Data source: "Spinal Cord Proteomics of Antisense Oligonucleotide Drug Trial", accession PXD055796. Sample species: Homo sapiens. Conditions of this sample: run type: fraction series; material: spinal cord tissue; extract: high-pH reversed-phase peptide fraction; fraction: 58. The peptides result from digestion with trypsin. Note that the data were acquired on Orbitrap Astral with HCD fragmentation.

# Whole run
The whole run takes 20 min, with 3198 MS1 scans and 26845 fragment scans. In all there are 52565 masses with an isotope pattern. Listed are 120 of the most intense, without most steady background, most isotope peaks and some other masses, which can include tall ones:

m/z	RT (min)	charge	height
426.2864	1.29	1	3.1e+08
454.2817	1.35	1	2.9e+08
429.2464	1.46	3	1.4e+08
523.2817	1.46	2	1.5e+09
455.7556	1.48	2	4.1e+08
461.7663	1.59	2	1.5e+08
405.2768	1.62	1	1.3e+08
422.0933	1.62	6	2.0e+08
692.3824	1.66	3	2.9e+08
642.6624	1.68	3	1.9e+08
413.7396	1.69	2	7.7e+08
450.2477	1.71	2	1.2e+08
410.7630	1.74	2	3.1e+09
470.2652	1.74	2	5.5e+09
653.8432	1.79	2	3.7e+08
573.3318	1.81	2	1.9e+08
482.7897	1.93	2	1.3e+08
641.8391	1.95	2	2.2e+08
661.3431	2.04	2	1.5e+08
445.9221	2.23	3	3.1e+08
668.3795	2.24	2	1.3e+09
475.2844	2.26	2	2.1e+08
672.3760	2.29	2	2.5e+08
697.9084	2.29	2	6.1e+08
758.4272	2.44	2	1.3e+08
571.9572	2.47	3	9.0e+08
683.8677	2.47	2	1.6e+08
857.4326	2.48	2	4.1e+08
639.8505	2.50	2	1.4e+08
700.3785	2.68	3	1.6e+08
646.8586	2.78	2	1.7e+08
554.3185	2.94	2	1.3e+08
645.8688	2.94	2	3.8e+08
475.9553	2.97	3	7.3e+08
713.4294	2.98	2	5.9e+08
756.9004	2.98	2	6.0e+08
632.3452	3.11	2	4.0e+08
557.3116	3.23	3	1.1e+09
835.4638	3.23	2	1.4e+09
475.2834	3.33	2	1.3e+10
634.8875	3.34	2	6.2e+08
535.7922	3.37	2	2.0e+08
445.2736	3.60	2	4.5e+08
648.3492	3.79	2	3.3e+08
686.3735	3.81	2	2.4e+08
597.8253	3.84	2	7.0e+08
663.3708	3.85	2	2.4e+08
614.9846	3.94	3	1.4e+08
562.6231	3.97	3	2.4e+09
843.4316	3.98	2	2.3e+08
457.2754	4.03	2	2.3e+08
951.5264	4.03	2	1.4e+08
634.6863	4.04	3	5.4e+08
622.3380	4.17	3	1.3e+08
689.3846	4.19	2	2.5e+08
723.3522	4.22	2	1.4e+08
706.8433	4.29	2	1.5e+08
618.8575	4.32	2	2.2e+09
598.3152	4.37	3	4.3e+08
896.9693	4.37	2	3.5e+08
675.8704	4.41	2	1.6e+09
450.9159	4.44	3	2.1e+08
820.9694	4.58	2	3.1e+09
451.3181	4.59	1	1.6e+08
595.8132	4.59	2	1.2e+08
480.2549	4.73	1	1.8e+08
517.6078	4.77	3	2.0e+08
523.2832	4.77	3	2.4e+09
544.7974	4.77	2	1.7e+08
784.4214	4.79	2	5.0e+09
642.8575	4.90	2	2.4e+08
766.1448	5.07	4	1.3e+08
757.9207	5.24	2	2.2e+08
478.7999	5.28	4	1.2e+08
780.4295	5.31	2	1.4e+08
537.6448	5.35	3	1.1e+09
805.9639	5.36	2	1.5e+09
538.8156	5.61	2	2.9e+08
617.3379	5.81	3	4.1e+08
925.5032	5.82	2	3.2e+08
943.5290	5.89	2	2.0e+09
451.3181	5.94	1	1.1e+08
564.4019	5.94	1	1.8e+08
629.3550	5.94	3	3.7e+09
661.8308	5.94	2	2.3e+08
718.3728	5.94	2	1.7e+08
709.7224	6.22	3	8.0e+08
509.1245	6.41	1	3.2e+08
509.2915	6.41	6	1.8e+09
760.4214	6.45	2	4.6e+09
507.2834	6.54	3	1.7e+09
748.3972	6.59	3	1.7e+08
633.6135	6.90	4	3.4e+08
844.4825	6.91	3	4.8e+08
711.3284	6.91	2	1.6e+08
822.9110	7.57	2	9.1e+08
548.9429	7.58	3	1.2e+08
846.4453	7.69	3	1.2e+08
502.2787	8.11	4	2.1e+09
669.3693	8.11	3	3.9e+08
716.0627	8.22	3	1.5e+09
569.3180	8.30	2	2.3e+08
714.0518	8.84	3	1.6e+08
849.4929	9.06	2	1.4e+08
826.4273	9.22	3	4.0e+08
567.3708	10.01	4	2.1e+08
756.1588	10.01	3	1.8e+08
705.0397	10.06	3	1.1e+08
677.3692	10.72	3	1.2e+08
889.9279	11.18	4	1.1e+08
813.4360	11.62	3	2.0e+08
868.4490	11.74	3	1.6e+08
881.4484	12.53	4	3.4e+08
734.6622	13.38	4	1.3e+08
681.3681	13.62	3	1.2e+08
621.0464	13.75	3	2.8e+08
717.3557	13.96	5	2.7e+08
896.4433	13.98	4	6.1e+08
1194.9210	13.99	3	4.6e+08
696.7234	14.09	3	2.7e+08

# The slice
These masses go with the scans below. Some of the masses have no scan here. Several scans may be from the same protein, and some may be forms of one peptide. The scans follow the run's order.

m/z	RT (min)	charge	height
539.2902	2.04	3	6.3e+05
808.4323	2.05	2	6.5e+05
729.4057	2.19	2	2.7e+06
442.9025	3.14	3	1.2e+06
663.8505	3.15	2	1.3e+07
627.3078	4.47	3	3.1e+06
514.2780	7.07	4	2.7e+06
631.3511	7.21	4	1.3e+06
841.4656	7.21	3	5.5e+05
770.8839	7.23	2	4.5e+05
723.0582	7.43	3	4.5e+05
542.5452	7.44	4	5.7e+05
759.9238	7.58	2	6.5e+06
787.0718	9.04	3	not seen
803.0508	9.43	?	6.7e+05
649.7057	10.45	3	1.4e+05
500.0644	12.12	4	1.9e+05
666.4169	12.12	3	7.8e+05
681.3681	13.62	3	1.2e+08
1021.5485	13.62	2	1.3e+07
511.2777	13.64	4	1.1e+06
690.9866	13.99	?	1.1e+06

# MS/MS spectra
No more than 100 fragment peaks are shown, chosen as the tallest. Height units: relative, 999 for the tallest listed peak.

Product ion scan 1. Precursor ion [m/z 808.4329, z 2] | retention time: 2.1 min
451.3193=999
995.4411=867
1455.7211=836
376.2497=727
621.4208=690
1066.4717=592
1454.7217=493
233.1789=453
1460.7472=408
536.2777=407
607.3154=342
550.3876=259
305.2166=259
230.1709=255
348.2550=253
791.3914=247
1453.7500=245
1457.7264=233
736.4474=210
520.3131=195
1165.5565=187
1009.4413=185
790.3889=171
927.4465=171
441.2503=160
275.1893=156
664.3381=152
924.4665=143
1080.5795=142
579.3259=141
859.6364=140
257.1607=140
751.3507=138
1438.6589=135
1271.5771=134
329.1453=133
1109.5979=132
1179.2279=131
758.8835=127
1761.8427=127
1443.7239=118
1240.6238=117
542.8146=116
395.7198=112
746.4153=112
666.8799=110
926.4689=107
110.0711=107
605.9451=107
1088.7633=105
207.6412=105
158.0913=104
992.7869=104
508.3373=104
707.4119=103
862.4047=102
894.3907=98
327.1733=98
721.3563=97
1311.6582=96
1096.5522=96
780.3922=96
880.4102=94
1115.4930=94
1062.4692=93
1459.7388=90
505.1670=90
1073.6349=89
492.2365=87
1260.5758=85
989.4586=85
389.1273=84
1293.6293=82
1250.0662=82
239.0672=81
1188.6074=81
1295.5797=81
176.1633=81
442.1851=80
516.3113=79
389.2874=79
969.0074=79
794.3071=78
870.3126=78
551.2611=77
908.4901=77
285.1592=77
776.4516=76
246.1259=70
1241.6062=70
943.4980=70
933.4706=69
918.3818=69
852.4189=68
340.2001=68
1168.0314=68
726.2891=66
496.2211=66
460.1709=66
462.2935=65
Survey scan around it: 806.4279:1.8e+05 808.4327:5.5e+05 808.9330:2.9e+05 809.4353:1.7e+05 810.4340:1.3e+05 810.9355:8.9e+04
Fragment annotation: 451.3193 is y(1) +K[+304.2071] | 550.3876 is y(2) +V | 621.4208 is y(3) +A | 736.4474 is y(4) +D | 1080.5795 is y(8) | 1240.6238 is y(9) +C[+57.0215] | 376.2497 is b(1) +[+304.2071]-A | 536.2777 is b(2) +C[+57.0215] | 607.3154 is b(3) +A | 664.3381 is b(4) +G | 880.4102 is b(6) +SE | 995.4411 is b(7) +D | 1066.4717 is b(8) +A | 1165.5565 is b(9) +V | 862.4047 is b(6)-H2O | 348.2550 is a(1) | 579.3259 is a(3) | 852.4189 is a(6) | 389.1273 is int(GSED)
Matches:
1. [+304.2071]-AC[+57.0215]AGSEDAVK[+304.2071] - confident, 99%
From: Spectrin alpha chain, non-erythrocytic 1 (SPTAN1, Q13813)

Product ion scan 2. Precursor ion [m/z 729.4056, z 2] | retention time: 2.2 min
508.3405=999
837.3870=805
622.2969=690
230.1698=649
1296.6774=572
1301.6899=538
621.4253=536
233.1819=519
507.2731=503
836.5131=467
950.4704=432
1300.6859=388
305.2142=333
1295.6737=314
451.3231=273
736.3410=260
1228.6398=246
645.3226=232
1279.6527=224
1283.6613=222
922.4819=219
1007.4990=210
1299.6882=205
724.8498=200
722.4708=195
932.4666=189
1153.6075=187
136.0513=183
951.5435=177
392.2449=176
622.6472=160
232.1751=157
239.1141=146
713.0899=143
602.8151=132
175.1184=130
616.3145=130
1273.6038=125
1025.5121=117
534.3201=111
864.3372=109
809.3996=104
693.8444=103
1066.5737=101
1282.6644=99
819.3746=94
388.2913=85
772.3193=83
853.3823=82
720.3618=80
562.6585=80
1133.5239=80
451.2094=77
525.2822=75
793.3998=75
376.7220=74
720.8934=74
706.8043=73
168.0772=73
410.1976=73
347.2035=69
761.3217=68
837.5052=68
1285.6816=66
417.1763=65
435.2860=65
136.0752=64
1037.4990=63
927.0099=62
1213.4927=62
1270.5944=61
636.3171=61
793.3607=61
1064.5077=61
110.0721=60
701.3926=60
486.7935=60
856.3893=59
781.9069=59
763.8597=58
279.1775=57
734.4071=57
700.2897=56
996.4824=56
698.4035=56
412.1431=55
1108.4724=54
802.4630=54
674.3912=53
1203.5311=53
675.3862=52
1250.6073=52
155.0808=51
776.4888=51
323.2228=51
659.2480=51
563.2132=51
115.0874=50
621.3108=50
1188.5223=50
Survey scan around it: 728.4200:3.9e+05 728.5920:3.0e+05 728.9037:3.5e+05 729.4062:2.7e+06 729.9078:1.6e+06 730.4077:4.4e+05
Fragment annotation: 451.3231 is y(1) +K[+304.2071] | 508.3405 is y(2) +G | 621.4253 is y(3) +I | 722.4708 is y(4) +T | 836.5131 is y(5) +N | 951.5435 is y(6) +D | 1066.5737 is y(7) +D | 392.2449 is b(1) +[+304.2071]-S | 507.2731 is b(2) +D | 622.2969 is b(3) +D | 736.3410 is b(4) +N | 837.3870 is b(5) +T | 950.4704 is b(6) +I | 1007.4990 is b(7) +G | 525.2822 is y(7)-NH3++ | 819.3746 is b(5)-H2O | 932.4666 is b(6)-H2O | 809.3996 is a(5) | 922.4819 is a(6) | 720.8934 is parent-NH3++ | 305.2142 is tag ion
Matches:
1. [+304.2071]-SDDNTIGK[+304.2071] - confident, 99%
From: Spectrin alpha chain, non-erythrocytic 1 (SPTAN1, Q13813)

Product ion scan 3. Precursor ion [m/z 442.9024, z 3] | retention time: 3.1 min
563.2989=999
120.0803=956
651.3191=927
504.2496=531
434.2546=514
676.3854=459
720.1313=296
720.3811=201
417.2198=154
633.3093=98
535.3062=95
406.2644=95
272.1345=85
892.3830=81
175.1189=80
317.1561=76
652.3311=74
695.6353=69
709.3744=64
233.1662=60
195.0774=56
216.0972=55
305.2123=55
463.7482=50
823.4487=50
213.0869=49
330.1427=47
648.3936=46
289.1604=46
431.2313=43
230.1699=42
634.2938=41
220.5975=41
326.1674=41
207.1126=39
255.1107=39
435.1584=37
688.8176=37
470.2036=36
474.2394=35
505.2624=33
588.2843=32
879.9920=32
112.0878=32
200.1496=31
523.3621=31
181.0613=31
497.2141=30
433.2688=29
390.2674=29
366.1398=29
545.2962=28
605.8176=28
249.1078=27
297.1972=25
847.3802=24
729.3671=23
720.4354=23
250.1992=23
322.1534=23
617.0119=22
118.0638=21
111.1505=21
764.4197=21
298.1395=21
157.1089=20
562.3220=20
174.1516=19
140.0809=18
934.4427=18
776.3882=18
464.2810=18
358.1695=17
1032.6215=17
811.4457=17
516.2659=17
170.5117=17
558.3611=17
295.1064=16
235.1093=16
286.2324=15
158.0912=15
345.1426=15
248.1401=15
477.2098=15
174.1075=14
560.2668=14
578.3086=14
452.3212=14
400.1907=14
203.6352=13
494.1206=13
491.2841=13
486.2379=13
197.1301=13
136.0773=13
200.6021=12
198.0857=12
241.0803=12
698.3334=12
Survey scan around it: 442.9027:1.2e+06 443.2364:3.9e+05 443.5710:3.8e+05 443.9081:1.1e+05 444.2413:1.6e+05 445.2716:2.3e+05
Fragment annotation: 175.1189 is y(1) +R | 289.1604 is y(2) +N | 417.2198 is y(3) +Q | 504.2496 is y(4) +S | 651.3191 is y(5) +F | 326.1674 is y(5)++ | 764.4197 is y(6) +I | 434.2546 is b(1) +[+304.2071]-E | 563.2989 is b(2) +E | 676.3854 is b(3) +I | 823.4487 is b(4) +F | 157.1089 is y(1)-H2O | 158.0912 is y(1)-NH3 | 272.1345 is y(2)-NH3 | 400.1907 is y(3)-NH3 | 200.6021 is y(3)-NH3++ | 486.2379 is y(4)-H2O | 633.3093 is y(5)-H2O | 634.2938 is y(5)-NH3 | 317.1561 is y(5)-H2O++ | 545.2962 is b(2)-H2O | 406.2644 is a(1) | 535.3062 is a(2) | 648.3936 is a(3) | 198.0857 is int(SQ-H2O) | 207.1126 is int(FS-CO) | 216.0972 is int(SQ) | 235.1093 is int(FS) | 330.1427 is int(SQN) | 477.2098 is int(FSQN) | 112.0878 is immonium R-NH3 | 120.0803 is immonium F | 305.2123 is tag ion
Matches:
1. [+304.2071]-EEIFSQNR - confident, 99%
From: Myosin-14 (MYH14, Q7Z406)

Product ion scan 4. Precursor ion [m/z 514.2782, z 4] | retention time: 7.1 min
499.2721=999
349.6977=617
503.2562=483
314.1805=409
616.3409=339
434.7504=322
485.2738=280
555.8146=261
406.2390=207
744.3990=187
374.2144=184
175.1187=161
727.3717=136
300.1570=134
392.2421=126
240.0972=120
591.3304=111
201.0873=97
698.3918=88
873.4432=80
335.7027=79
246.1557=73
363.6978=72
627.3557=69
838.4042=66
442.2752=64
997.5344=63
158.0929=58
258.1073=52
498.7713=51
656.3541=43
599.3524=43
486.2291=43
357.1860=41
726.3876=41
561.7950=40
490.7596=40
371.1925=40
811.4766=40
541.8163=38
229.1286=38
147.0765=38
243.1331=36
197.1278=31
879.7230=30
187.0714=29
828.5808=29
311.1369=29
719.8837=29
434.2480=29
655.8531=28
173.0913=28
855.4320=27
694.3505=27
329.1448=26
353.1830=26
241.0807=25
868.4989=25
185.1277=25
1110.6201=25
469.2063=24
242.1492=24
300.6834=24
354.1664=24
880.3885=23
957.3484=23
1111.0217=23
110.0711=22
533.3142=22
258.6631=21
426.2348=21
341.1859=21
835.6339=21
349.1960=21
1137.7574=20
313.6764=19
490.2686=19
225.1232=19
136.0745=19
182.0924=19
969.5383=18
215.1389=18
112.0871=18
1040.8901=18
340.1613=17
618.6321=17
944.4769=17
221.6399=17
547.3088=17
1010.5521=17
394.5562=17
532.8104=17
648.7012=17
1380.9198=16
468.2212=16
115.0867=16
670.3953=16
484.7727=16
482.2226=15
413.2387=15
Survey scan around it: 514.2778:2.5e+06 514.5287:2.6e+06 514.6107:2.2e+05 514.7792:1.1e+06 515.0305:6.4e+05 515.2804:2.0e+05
Fragment annotation: 175.1187 is y(1) +R | 246.1557 is y(2) +A | 374.2144 is y(3) +Q | 503.2562 is y(4) +E | 616.3409 is y(5) +L | 744.3990 is y(6) +Q | 873.4432 is y(7) +E | 944.4769 is y(8) +A | 442.2752 is b(1) +[+304.2071]-H | 221.6399 is b(1)++ | 627.3557 is b(3) +GQ | 314.1805 is b(3)++ | 698.3918 is b(4) +A | 349.6977 is b(4)++ | 811.4766 is b(5) +L | 406.2390 is b(5)++ | 868.4989 is b(6) +G | 434.7504 is b(6)++ | 997.5344 is b(7) +E | 499.2721 is b(7)++ | 1110.6201 is b(8) +L | 555.8146 is b(8)++ | 591.3304 is b(9)++ +A | 655.8531 is b(10)++ +E | 719.8837 is b(11)++ +Q | 158.0929 is y(1)-NH3 | 229.1286 is y(2)-NH3 | 357.1860 is y(3)-NH3 | 486.2291 is y(4)-NH3 | 300.1570 is y(5)-NH3++ | 726.3876 is y(6)-H2O | 727.3717 is y(6)-NH3 | 363.6978 is y(6)-H2O++ | 855.4320 is y(7)-H2O | 341.1859 is b(4)-NH3++ | 426.2348 is b(6)-NH3++ | 490.2686 is b(7)-H2O++ | 490.7596 is b(7)-NH3++ | 599.3524 is a(3) | 670.3953 is a(4) | 969.5383 is a(7) | 173.0913 is int(AE-CO) | 185.1277 is int(AL) | 187.0714 is int(GE) | 201.0873 is int(AE) | 215.1389 is int(EL-CO) | 225.1232 is int(EL-H2O) | 240.0972 is int(EQ-H2O) | 242.1492 is int(QL) | 243.1331 is int(EL) | 258.1073 is int(EQ) | 311.1369 is int(AEQ-H2O) | 329.1448 is int(AEQ) | 353.1830 is int(EQL-H2O) | 371.1925 is int(EQL) | 413.2387 is int(LGEL) | 110.0711 is immonium H | 112.0871 is immonium R-NH3 | 656.3541 is b(10)++ isotope
Matches:
1. [+304.2071]-HGQALGELAEQLEQAR - confident, 99%
From: Myosin-14 (MYH14, Q7Z406)

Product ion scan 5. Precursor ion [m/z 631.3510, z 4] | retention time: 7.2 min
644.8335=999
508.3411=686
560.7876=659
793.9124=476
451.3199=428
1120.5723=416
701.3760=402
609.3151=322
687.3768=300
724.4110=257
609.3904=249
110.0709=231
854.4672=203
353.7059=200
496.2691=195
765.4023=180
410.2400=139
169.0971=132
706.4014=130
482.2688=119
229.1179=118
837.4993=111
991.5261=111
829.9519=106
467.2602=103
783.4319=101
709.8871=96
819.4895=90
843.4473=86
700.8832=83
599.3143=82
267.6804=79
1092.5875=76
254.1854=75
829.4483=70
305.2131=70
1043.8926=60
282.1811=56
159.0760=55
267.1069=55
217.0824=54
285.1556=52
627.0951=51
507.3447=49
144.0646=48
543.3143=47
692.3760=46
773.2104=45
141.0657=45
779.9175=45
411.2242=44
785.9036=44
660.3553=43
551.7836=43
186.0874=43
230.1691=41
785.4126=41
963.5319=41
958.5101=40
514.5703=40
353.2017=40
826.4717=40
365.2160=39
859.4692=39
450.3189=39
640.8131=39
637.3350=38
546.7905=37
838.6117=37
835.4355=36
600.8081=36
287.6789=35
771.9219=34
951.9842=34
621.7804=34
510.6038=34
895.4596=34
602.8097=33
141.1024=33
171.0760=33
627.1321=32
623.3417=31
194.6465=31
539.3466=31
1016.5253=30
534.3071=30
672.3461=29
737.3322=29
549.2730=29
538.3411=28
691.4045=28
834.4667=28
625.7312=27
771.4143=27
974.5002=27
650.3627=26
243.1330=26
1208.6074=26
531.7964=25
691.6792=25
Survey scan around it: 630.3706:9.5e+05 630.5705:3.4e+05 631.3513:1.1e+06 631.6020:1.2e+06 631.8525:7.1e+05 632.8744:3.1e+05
Fragment annotation: 451.3199 is y(1) +K[+304.2071] | 508.3411 is y(2) +G | 609.3904 is y(3) +T | 724.4110 is y(4) +D | 837.4993 is y(5) +L | 531.7964 is y(18)++++ | 599.3143 is b(5) | 783.4319 is b(7) +LA | 854.4672 is b(8) +A | 991.5261 is b(9) +H | 496.2691 is b(9)++ | 1120.5723 is b(10) +E | 560.7876 is b(10)++ | 609.3151 is b(11)++ +P | 644.8335 is b(12)++ +A | 701.3760 is b(13)++ +I | 765.4023 is b(14)++ +Q | 510.6038 is b(14)+++ | 793.9124 is b(15)++ +G | 843.4473 is b(16)++ +V | 672.3461 is b(19)+++ +LDT | 706.4014 is y(4)-H2O | 353.7059 is y(4)-H2O++ | 819.4895 is y(5)-H2O | 974.5002 is b(9)-NH3 | 551.7836 is b(10)-H2O++ | 600.8081 is b(11)-NH3++ | 692.3760 is b(13)-H2O++ | 785.4126 is b(15)-NH3++ | 826.4717 is a(8) | 963.5319 is a(9) | 627.0951 is parent-NH3++++ | 141.0657 is int(TG-H2O) | 141.1024 is int(PA-CO) | 159.0760 is int(TG) | 169.0971 is int(PA) | 186.0874 is int(QG) | 217.0824 is int(DT) | 229.1179 is int(LD) | 243.1330 is int(LE) | 267.1069 is int(HE) | 282.1811 is int(PAI) | 285.1556 is int(QGV) | 410.2400 is int(PAIQ) | 411.2242 is int(EPAI) | 467.2602 is int(PAIQG) | 110.0709 is immonium H | 305.2131 is tag ion
Matches:
1. RLEAELAAHEPAIQGVLDTGK[+304.2071] - confident, 99%
From: Spectrin alpha chain, non-erythrocytic 1 (SPTAN1, Q13813)

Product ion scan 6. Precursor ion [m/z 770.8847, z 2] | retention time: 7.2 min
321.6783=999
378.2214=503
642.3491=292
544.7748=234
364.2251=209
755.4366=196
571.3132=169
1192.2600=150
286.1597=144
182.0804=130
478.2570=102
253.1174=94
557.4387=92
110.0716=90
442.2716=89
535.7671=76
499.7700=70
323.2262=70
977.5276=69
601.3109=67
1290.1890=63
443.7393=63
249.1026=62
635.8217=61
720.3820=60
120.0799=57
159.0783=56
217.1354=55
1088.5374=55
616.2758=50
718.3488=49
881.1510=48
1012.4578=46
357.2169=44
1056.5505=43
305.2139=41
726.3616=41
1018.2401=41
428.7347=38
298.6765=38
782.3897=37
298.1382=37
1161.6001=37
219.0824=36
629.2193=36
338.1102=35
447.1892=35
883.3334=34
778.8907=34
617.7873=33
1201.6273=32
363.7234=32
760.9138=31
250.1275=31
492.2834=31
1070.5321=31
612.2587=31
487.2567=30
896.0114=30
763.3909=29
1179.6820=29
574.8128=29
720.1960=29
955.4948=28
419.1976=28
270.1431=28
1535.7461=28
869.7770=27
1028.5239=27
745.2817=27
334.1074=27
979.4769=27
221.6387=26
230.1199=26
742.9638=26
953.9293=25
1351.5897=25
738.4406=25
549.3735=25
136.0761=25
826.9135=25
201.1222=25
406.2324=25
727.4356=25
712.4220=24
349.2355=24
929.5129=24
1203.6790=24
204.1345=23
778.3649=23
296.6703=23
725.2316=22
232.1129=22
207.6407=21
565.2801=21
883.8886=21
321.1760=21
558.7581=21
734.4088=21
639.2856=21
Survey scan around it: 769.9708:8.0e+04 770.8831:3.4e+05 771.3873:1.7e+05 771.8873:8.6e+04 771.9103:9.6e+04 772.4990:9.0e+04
Fragment annotation: 182.0804 is y(1) +Y | 253.1174 is y(2) +A | 442.2716 is b(1) +[+304.2071]-H | 571.3132 is b(2) +E | 642.3491 is b(3) +A | 755.4366 is b(4) +L | 443.7393 is b(5)++ +M | 487.2567 is b(6)++ +S | 1088.5374 is b(7) +D | 544.7748 is b(7)++ | 1201.6273 is b(8) +L | 601.3109 is b(8)++ | 955.4948 is b(6)-H2O | 478.2570 is b(6)-H2O++ | 1070.5321 is b(7)-H2O | 535.7671 is b(7)-H2O++ | 635.8217 is b(9)-H2O++ | 727.4356 is a(4) | 334.1074 is int(MSD) | 447.1892 is int(LMSD) | 110.0716 is immonium H | 136.0761 is immonium Y | 305.2139 is tag ion
Matches:
1. [+304.2071]-HEALMSDLSAY - confident, 99%
From: Spectrin alpha chain, non-erythrocytic 1 (SPTAN1, Q13813)

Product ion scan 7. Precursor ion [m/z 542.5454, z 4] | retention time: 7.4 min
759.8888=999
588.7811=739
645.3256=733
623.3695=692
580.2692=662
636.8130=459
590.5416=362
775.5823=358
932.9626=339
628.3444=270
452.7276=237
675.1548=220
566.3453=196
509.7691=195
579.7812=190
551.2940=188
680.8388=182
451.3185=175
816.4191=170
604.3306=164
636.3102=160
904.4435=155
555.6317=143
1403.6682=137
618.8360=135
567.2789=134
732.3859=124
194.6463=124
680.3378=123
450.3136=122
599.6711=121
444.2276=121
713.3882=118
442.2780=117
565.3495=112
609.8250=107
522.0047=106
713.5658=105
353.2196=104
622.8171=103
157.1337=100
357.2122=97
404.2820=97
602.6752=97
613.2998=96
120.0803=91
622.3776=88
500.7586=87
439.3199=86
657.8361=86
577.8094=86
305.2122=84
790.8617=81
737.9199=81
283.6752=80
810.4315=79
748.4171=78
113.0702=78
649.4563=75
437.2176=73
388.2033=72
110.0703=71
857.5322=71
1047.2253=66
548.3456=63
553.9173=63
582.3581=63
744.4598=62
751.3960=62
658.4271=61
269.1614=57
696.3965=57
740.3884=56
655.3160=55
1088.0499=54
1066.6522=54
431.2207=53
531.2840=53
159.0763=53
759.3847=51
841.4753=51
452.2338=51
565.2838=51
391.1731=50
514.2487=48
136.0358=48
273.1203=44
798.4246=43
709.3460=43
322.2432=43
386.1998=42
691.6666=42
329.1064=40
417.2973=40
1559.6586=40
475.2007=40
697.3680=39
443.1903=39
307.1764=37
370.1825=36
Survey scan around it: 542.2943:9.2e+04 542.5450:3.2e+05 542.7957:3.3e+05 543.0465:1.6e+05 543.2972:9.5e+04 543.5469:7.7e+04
Fragment annotation: 451.3185 is y(1) +K[+304.2071] | 566.3453 is y(2) +D | 283.6752 is y(2)++ | 623.3695 is y(3) +G | 442.2780 is b(1) +[+304.2071]-H | 628.3444 is b(3) +EG | 388.2033 is b(4)++ +F | 904.4435 is b(5) +E | 452.7276 is b(5)++ | 588.7811 is b(7)++ +R[+0.9840]D | 645.3256 is b(8)++ +L | 680.8388 is b(9)++ +A | 548.3456 is y(2)-H2O | 579.7812 is b(7)-H2O++ | 580.2692 is b(7)-NH3++ | 636.3102 is b(8)-H2O++ | 636.8130 is b(8)-NH3++ | 386.1998 is int(R[+0.9840]DL) | 110.0703 is immonium H | 120.0803 is immonium F | 305.2122 is tag ion
Matches:
1. [+304.2071]-HEGFER[+0.9840]DLAALGDK[+304.2071] - probable, 85%
From: Spectrin alpha chain, non-erythrocytic 1 (SPTAN1, Q13813)

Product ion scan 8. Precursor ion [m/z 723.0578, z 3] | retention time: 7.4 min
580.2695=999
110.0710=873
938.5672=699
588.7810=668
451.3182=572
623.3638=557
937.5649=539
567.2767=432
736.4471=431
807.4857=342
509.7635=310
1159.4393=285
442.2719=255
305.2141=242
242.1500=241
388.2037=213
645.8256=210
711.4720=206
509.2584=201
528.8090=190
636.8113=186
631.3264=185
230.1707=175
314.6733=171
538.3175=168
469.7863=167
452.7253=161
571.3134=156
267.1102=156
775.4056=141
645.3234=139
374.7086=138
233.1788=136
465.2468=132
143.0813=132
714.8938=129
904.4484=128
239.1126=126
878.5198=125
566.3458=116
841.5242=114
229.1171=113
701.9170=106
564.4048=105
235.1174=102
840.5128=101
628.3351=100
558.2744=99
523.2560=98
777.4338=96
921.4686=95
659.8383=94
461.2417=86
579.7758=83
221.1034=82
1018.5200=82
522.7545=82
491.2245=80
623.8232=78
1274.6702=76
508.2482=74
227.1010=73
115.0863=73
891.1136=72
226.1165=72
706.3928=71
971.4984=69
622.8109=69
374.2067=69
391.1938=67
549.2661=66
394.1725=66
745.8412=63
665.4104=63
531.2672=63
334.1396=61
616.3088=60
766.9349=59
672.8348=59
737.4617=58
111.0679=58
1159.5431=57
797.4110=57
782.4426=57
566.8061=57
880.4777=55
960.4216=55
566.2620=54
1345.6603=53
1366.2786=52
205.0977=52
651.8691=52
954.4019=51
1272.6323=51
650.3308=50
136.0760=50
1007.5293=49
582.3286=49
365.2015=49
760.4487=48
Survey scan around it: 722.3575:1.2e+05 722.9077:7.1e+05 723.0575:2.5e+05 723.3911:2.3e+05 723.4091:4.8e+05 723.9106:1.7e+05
The same neutral mass as scan 7, at another charge and at about the same time. Recurring here: that scan's b(4)++, b(5), b(5)++, b(7)++, b(8)++, y(1), y(2) and y(3).
Fragment annotation: 451.3182 is y(1) +K[+304.2071] | 566.3458 is y(2) +D | 623.3638 is y(3) +G | 736.4471 is y(4) +L | 807.4857 is y(5) +A | 878.5198 is y(6) +A | 442.2719 is b(1) +[+304.2071]-H | 571.3134 is b(2) +E | 628.3351 is b(3) +G | 314.6733 is b(3)++ | 775.4056 is b(4) +F | 388.2037 is b(4)++ | 904.4484 is b(5) +E | 452.7253 is b(5)++ | 531.2672 is b(6)++ +R[+0.9840] | 588.7810 is b(7)++ +D | 645.3234 is b(8)++ +L | 522.7545 is b(6)-NH3++ | 579.7758 is b(7)-H2O++ | 580.2695 is b(7)-NH3++ | 636.8113 is b(8)-NH3++ | 115.0863 is int(AA-CO) | 143.0813 is int(AA) | 205.0977 is int(GF) | 229.1171 is int(DL) | 242.1500 is int(ALG) | 334.1396 is int(EGF) | 491.2245 is int(GFER[+0.9840]) | 110.0710 is immonium H | 305.2141 is tag ion | 523.2560 is b(6)-NH3++ isotope | 645.8256 is b(8)++ isotope
Matches:
1. [+304.2071]-HEGFER[+0.9840]DLAALGDK[+304.2071] - probable, 90%
From: Spectrin alpha chain, non-erythrocytic 1 (SPTAN1, Q13813)

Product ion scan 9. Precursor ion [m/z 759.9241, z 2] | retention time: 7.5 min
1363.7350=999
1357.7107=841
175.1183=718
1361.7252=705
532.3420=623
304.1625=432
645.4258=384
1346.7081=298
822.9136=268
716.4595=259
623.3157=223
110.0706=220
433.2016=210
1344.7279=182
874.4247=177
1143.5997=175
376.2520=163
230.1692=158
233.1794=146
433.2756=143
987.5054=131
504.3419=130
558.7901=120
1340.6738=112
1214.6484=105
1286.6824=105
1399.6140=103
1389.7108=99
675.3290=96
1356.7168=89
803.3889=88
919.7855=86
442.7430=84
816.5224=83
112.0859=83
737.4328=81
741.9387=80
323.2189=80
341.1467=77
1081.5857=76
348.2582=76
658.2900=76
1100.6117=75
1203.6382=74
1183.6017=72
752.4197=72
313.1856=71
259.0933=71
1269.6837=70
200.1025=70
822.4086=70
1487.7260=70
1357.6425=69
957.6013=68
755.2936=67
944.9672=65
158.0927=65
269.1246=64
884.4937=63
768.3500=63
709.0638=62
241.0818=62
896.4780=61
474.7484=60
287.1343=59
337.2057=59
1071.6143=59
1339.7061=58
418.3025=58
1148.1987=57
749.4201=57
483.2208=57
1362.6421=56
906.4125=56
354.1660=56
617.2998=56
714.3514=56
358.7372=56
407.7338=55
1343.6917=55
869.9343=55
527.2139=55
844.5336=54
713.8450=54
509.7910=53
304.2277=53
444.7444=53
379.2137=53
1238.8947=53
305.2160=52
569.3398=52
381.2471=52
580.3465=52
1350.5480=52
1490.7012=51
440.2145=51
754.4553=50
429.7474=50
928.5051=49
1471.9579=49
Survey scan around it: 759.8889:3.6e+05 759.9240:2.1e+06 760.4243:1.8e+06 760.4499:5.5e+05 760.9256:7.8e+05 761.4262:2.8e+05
Fragment annotation: 175.1183 is y(1) +R | 304.1625 is y(2) +E | 433.2016 is y(3) +E | 675.3290 is y(5) +LE | 803.3889 is y(6) +Q | 874.4247 is y(7) +A | 987.5054 is y(8) +L | 1143.5997 is y(10) +GV | 376.2520 is b(1) +[+304.2071]-A | 433.2756 is b(2) +G | 532.3420 is b(3) +V | 645.4258 is b(4) +L | 716.4595 is b(5) +A | 844.5336 is b(6) +Q | 957.6013 is b(7) +L | 1344.7279 is b(10) +EEE | 158.0927 is y(1)-NH3 | 287.1343 is y(2)-NH3 | 348.2582 is a(1) | 504.3419 is a(3) | 816.5224 is a(6) | 313.1856 is int(LAQ) | 112.0859 is immonium R-NH3 | 305.2160 is tag ion
Matches:
1. [+304.2071]-AGVLAQLEEER - confident, 99%
From: Myosin-14 (MYH14, Q7Z406)

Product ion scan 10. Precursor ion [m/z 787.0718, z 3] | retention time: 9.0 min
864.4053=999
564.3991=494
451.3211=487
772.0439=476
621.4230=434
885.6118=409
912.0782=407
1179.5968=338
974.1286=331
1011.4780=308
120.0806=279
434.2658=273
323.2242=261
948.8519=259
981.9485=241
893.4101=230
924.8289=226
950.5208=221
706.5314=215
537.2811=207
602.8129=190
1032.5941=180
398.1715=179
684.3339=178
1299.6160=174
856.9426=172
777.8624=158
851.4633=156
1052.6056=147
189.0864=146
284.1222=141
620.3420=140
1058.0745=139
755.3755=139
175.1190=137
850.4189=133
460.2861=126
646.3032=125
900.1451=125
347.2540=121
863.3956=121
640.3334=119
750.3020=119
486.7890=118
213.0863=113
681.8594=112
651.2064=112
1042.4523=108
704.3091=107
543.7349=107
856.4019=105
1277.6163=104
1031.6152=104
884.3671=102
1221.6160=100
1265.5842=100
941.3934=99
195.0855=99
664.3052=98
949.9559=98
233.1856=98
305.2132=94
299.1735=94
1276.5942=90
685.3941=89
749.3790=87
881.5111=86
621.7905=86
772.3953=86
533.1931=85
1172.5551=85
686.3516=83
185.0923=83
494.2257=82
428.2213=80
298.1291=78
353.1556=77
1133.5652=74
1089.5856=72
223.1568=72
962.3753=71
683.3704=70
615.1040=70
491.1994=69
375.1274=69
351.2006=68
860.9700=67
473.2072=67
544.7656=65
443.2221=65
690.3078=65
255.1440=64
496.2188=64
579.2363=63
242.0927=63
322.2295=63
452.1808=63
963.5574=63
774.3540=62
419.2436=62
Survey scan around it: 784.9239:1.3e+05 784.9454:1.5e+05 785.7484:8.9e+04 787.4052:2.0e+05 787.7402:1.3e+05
Fragment annotation: 451.3211 is y(1) +K[+304.2071] | 564.3991 is y(2) +L | 621.4230 is y(3) +G | 1032.5941 is y(7) | 620.3420 is b(2) +[+304.2071]-EW | 749.3790 is b(3) +E | 864.4053 is b(4) +D | 1011.4780 is b(5) +F | 284.1222 is int(PDA) | 299.1735 is int(QGL) | 120.0806 is immonium F | 305.2132 is tag ion
Matches:
1. [+304.2071]-EWEDFSTQPDAQGLK[+304.2071] - confident, 99%
From: Protein angel homolog 1 (ANGEL1, Q9UNK9)

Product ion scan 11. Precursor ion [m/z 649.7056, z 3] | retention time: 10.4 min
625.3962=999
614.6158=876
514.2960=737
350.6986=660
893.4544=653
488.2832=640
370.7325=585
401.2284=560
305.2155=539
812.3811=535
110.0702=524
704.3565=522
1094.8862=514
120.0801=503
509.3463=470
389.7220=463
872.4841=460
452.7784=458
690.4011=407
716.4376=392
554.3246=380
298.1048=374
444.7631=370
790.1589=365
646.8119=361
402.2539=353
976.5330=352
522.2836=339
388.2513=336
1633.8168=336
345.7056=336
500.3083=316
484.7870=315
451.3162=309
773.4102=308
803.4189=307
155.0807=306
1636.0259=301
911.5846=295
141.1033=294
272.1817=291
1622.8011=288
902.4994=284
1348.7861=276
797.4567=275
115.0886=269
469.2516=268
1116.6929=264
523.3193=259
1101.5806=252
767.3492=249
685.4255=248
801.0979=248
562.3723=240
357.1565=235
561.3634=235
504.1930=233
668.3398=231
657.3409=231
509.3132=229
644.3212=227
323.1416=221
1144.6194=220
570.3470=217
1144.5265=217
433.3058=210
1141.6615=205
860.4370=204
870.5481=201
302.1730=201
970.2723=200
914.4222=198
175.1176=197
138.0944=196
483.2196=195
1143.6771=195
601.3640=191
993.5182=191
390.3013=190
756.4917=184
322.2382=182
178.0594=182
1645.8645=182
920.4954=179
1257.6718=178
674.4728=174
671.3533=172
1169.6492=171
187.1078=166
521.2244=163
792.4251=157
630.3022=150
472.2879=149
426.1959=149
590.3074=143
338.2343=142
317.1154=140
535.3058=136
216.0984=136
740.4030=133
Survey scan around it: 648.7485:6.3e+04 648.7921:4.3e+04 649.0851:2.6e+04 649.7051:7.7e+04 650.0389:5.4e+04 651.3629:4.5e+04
Fragment annotation: 175.1176 is y(1) +R | 488.2832 is y(4) +LEA | 704.3565 is y(6) +SE | 803.4189 is y(7) +V | 902.4994 is y(8) +V | 1144.6194 is y(10) +EL | 561.3634 is b(2) +K[+304.2071]Q | 690.4011 is b(3) +E | 345.7056 is b(3)++ | 402.2539 is b(4)++ +L | 523.3193 is b(6)++ +EL | 272.1817 is b(2)-H2O++ | 305.2155 is tag ion
Matches:
1. K[+304.2071]QELELVVSELEAR - probable, 85%
From: Myosin-14 (MYH14, Q7Z406)

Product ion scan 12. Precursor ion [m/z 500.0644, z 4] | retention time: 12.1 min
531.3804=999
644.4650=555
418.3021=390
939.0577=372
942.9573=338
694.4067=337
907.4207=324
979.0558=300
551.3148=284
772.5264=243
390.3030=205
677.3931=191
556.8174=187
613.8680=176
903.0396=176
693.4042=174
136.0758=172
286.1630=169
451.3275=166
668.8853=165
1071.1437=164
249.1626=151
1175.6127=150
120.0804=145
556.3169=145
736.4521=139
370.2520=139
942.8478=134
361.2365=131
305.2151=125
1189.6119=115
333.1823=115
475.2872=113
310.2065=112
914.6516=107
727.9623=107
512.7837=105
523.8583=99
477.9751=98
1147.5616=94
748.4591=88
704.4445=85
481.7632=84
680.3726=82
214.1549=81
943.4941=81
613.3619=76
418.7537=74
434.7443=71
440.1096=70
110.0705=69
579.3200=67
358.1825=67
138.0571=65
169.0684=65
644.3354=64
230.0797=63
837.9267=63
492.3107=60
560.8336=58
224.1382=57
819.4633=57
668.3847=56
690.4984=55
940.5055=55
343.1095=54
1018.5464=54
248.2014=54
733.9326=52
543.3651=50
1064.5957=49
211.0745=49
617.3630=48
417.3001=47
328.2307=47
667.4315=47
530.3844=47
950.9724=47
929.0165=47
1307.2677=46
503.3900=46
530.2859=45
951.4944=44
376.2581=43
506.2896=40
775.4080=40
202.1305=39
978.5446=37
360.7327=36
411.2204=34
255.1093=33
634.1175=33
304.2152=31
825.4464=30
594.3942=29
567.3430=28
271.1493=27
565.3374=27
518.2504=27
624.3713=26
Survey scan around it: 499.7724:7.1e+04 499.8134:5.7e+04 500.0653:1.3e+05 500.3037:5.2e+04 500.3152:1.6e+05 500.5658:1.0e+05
Fragment annotation: 451.3275 is y(1) +K[+304.2071] | 304.2152 is y(2)++ +R | 361.2365 is y(3)++ +N | 418.7537 is y(4)++ +D | 475.2872 is y(5)++ +L | 556.8174 is y(6)++ +Y | 613.3619 is y(7)++ +L | 677.3931 is y(8)++ +Q | 733.9326 is y(9)++ +L | 418.3021 is b(1) +[+304.2071]-L | 531.3804 is b(2) +L | 644.4650 is b(3) +L | 772.5264 is b(4) +Q | 704.4445 is y(3)-NH3 | 819.4633 is y(4)-NH3 | 668.3847 is y(8)-H2O++ | 668.8853 is y(8)-NH3++ | 390.3030 is a(1) | 503.3900 is a(2) | 136.0758 is immonium Y | 305.2151 is tag ion
Matches:
1. [+304.2071]-LLLQLYLDNRK[+304.2071] - confident, 99%
From: COMM domain-containing protein 2 (COMMD2, Q86X83)

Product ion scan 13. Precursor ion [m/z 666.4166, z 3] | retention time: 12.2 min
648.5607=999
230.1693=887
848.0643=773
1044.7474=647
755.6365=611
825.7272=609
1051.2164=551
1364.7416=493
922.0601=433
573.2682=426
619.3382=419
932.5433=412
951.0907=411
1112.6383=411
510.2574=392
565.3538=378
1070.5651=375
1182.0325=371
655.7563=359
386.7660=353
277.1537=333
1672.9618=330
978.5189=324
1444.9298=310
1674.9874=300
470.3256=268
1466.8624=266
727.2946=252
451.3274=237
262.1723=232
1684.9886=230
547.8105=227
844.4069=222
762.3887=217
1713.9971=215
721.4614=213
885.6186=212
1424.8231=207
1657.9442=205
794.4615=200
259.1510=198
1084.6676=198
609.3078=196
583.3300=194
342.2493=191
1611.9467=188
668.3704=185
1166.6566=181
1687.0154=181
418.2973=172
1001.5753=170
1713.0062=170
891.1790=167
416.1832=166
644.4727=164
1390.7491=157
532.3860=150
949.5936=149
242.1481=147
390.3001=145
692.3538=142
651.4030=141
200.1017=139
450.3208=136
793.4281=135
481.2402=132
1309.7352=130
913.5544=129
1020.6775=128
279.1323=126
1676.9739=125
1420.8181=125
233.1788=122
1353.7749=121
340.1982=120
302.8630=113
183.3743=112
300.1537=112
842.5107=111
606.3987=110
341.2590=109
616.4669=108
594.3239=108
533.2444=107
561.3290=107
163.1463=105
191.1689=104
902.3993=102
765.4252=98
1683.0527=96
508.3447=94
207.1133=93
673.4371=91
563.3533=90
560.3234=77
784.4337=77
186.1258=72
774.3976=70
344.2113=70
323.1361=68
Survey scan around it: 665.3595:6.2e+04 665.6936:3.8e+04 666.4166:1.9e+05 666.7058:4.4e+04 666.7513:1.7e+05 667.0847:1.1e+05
Same neutral mass as scan 12, at another charge and at about the same time. Recurring here: scan 12's b(1), b(3) and y(1).
Fragment annotation: 451.3274 is y(1) +K[+304.2071] | 721.4614 is y(3) +NR | 949.5936 is y(5) +LD | 1112.6383 is y(6) +Y | 1353.7749 is y(8) +QL | 1466.8624 is y(9) +L | 418.2973 is b(1) +[+304.2071]-L | 644.4727 is b(3) +LL | 885.6186 is b(5) +QL | 932.5433 is y(5)-NH3 | 547.8105 is y(6)-H2O++ | 390.3001 is a(1) | 616.4669 is a(3)
Matches:
1. [+304.2071]-LLLQLYLDNRK[+304.2071] - probable, 85%
From: COMM domain-containing protein 2 (COMMD2, Q86X83)

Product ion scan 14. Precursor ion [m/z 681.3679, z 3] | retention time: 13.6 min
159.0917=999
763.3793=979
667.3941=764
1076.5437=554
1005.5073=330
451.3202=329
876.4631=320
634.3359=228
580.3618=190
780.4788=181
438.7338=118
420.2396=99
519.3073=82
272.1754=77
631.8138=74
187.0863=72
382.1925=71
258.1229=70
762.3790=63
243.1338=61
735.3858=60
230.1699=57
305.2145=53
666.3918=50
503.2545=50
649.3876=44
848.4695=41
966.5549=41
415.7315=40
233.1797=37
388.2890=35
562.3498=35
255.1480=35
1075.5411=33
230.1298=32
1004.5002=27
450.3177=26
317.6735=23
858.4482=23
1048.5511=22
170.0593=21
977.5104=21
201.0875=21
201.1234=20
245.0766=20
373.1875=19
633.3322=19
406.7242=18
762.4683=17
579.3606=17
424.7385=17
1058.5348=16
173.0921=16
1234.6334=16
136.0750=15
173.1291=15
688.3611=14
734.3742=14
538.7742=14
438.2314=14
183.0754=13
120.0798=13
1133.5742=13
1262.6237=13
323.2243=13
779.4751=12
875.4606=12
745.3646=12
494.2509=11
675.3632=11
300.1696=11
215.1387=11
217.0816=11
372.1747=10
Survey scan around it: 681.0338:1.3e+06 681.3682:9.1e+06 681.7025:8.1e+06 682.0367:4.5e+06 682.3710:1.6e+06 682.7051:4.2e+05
Fragment annotation: 451.3202 is y(1) +K[+304.2071] | 580.3618 is y(2) +E | 667.3941 is y(3) +S | 780.4788 is y(4) +I | 966.5549 is y(5) +W | 420.2396 is b(1) +[+304.2071]-D | 519.3073 is b(2) +V | 634.3359 is b(3) +D | 763.3793 is b(4) +E | 876.4631 is b(5) +I | 1005.5073 is b(6) +E | 1076.5437 is b(7) +A | 1262.6237 is b(8) +W | 562.3498 is y(2)-H2O | 649.3876 is y(3)-H2O | 762.4683 is y(4)-H2O | 745.3646 is b(4)-H2O | 858.4482 is b(5)-H2O | 1058.5348 is b(7)-H2O | 735.3858 is a(4) | 848.4695 is a(5) | 977.5104 is a(6) | 1048.5511 is a(7) | 1234.6334 is a(8) | 675.3632 is parent-H2O+++ | 173.0921 is int(EA-CO) | 173.1291 is int(IS-CO) | 183.0754 is int(EA-H2O) | 201.0875 is int(EA) | 201.1234 is int(IS) | 215.1387 is int(EI-CO) | 217.0816 is int(SE) | 230.1298 is int(AW-CO) | 243.1338 is int(EI) | 245.0766 is int(DE) | 258.1229 is int(AW) | 272.1754 is int(WI-CO) | 300.1696 is int(WI) | 372.1747 is int(EIE) | 159.0917 is immonium W | 305.2145 is tag ion
Matches:
1. [+304.2071]-DVDEIEAWISEK[+304.2071] - confident, 99%
From: Spectrin alpha chain, non-erythrocytic 1 (SPTAN1, Q13813)

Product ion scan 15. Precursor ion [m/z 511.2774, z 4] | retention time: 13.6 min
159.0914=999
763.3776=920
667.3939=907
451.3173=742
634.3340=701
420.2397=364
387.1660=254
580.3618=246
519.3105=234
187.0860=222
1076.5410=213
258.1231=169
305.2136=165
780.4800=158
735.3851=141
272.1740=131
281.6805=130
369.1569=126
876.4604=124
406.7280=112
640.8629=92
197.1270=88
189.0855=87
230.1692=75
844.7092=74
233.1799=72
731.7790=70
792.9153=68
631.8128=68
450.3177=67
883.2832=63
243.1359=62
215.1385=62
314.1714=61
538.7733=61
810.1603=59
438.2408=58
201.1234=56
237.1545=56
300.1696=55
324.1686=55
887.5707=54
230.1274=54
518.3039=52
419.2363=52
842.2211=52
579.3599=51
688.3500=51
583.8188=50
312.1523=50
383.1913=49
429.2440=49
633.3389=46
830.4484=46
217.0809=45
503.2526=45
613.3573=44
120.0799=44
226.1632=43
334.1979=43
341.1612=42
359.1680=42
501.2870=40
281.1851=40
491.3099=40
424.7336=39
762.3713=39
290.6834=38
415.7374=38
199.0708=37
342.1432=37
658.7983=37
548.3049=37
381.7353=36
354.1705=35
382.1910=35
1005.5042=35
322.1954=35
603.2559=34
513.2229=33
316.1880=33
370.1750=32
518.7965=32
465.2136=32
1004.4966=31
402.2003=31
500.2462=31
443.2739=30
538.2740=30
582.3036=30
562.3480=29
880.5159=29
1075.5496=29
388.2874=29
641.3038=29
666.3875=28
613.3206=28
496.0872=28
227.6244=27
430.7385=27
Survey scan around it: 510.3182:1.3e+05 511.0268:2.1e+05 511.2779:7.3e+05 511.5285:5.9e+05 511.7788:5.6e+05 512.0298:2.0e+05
The same neutral mass as scan 14, in a different charge state and at about the same time. Recurring here: scan 14's b(4), b(5), b(6), b(7), y(1), y(2), y(3) and y(4).
Fragment annotation: 451.3173 is y(1) +K[+304.2071] | 226.1632 is y(1)++ | 580.3618 is y(2) +E | 290.6834 is y(2)++ | 667.3939 is y(3) +S | 334.1979 is y(3)++ | 780.4800 is y(4) +I | 583.8188 is y(7)++ +EAW | 420.2397 is b(1) +[+304.2071]-D | 519.3105 is b(2) +V | 634.3340 is b(3) +D | 763.3776 is b(4) +E | 876.4604 is b(5) +I | 1005.5042 is b(6) +E | 1076.5410 is b(7) +A | 562.3480 is y(2)-H2O | 281.6805 is y(2)-H2O++ | 381.7353 is y(4)-H2O++ | 491.3099 is a(2) | 735.3851 is a(4) | 189.0855 is int(SE-CO) | 199.0708 is int(SE-H2O) | 201.1234 is int(IS) | 217.0809 is int(SE) | 230.1274 is int(AW-CO) | 258.1231 is int(AW) | 272.1740 is int(WI-CO) | 300.1696 is int(WI) | 314.1714 is int(IEA) | 369.1569 is int(EAW-H2O) | 387.1660 is int(EAW) | 500.2462 is int(IEAW) | 159.0914 is immonium W | 305.2136 is tag ion
Matches:
1. [+304.2071]-DVDEIEAWISEK[+304.2071] - confident, 99%
From: Spectrin alpha chain, non-erythrocytic 1 (SPTAN1, Q13813)

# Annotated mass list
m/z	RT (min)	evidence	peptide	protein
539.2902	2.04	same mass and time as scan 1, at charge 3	[+304.2071]-AC[+57.0215]AGSEDAVK[+304.2071]	SPTAN1
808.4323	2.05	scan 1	[+304.2071]-AC[+57.0215]AGSEDAVK[+304.2071]	SPTAN1
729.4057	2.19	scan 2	[+304.2071]-SDDNTIGK[+304.2071]	SPTAN1
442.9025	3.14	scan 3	[+304.2071]-EEIFSQNR	MYH14
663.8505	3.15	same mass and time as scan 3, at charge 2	[+304.2071]-EEIFSQNR	MYH14
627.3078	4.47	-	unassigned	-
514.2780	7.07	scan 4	[+304.2071]-HGQALGELAEQLEQAR	MYH14
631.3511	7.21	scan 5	RLEAELAAHEPAIQGVLDTGK[+304.2071]	SPTAN1
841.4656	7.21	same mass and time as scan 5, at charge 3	RLEAELAAHEPAIQGVLDTGK[+304.2071]	SPTAN1
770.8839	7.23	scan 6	[+304.2071]-HEALMSDLSAY	SPTAN1
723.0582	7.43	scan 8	[+304.2071]-HEGFER[+0.9840]DLAALGDK[+304.2071]	SPTAN1
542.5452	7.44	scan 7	[+304.2071]-HEGFER[+0.9840]DLAALGDK[+304.2071]	SPTAN1
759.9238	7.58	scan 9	[+304.2071]-AGVLAQLEEER	MYH14
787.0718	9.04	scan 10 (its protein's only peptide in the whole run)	[+304.2071]-EWEDFSTQPDAQGLK[+304.2071]	ANGEL1 (rests on one peptide)
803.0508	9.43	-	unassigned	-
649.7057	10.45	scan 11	K[+304.2071]QELELVVSELEAR	MYH14
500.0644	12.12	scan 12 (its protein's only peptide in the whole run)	[+304.2071]-LLLQLYLDNRK[+304.2071]	COMMD2 (rests on one peptide)
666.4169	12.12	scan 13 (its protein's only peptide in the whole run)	[+304.2071]-LLLQLYLDNRK[+304.2071]	COMMD2 (rests on one peptide)
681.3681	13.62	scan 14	[+304.2071]-DVDEIEAWISEK[+304.2071]	SPTAN1
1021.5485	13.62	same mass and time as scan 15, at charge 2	[+304.2071]-DVDEIEAWISEK[+304.2071]	SPTAN1
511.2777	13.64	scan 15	[+304.2071]-DVDEIEAWISEK[+304.2071]	SPTAN1
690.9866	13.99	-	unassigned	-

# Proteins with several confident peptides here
- Scans 1, 2, 5, 6, 7, 8, 14 and 15: 6 peptides of Spectrin alpha chain, non-erythrocytic 1 (SPTAN1, Q13813). These scans cover residues 932-942, 1275-1288, 1559-1570, 1621-1630, 1808-1828 and 1831-1838 of its 2472 residues.
- Scans 3, 4, 9 and 11: 4 peptides of Myosin-14 (MYH14, Q7Z406). These scans cover residues 789-799, 934-947, 1218-1233 and 1686-1693 of its 1995 residues.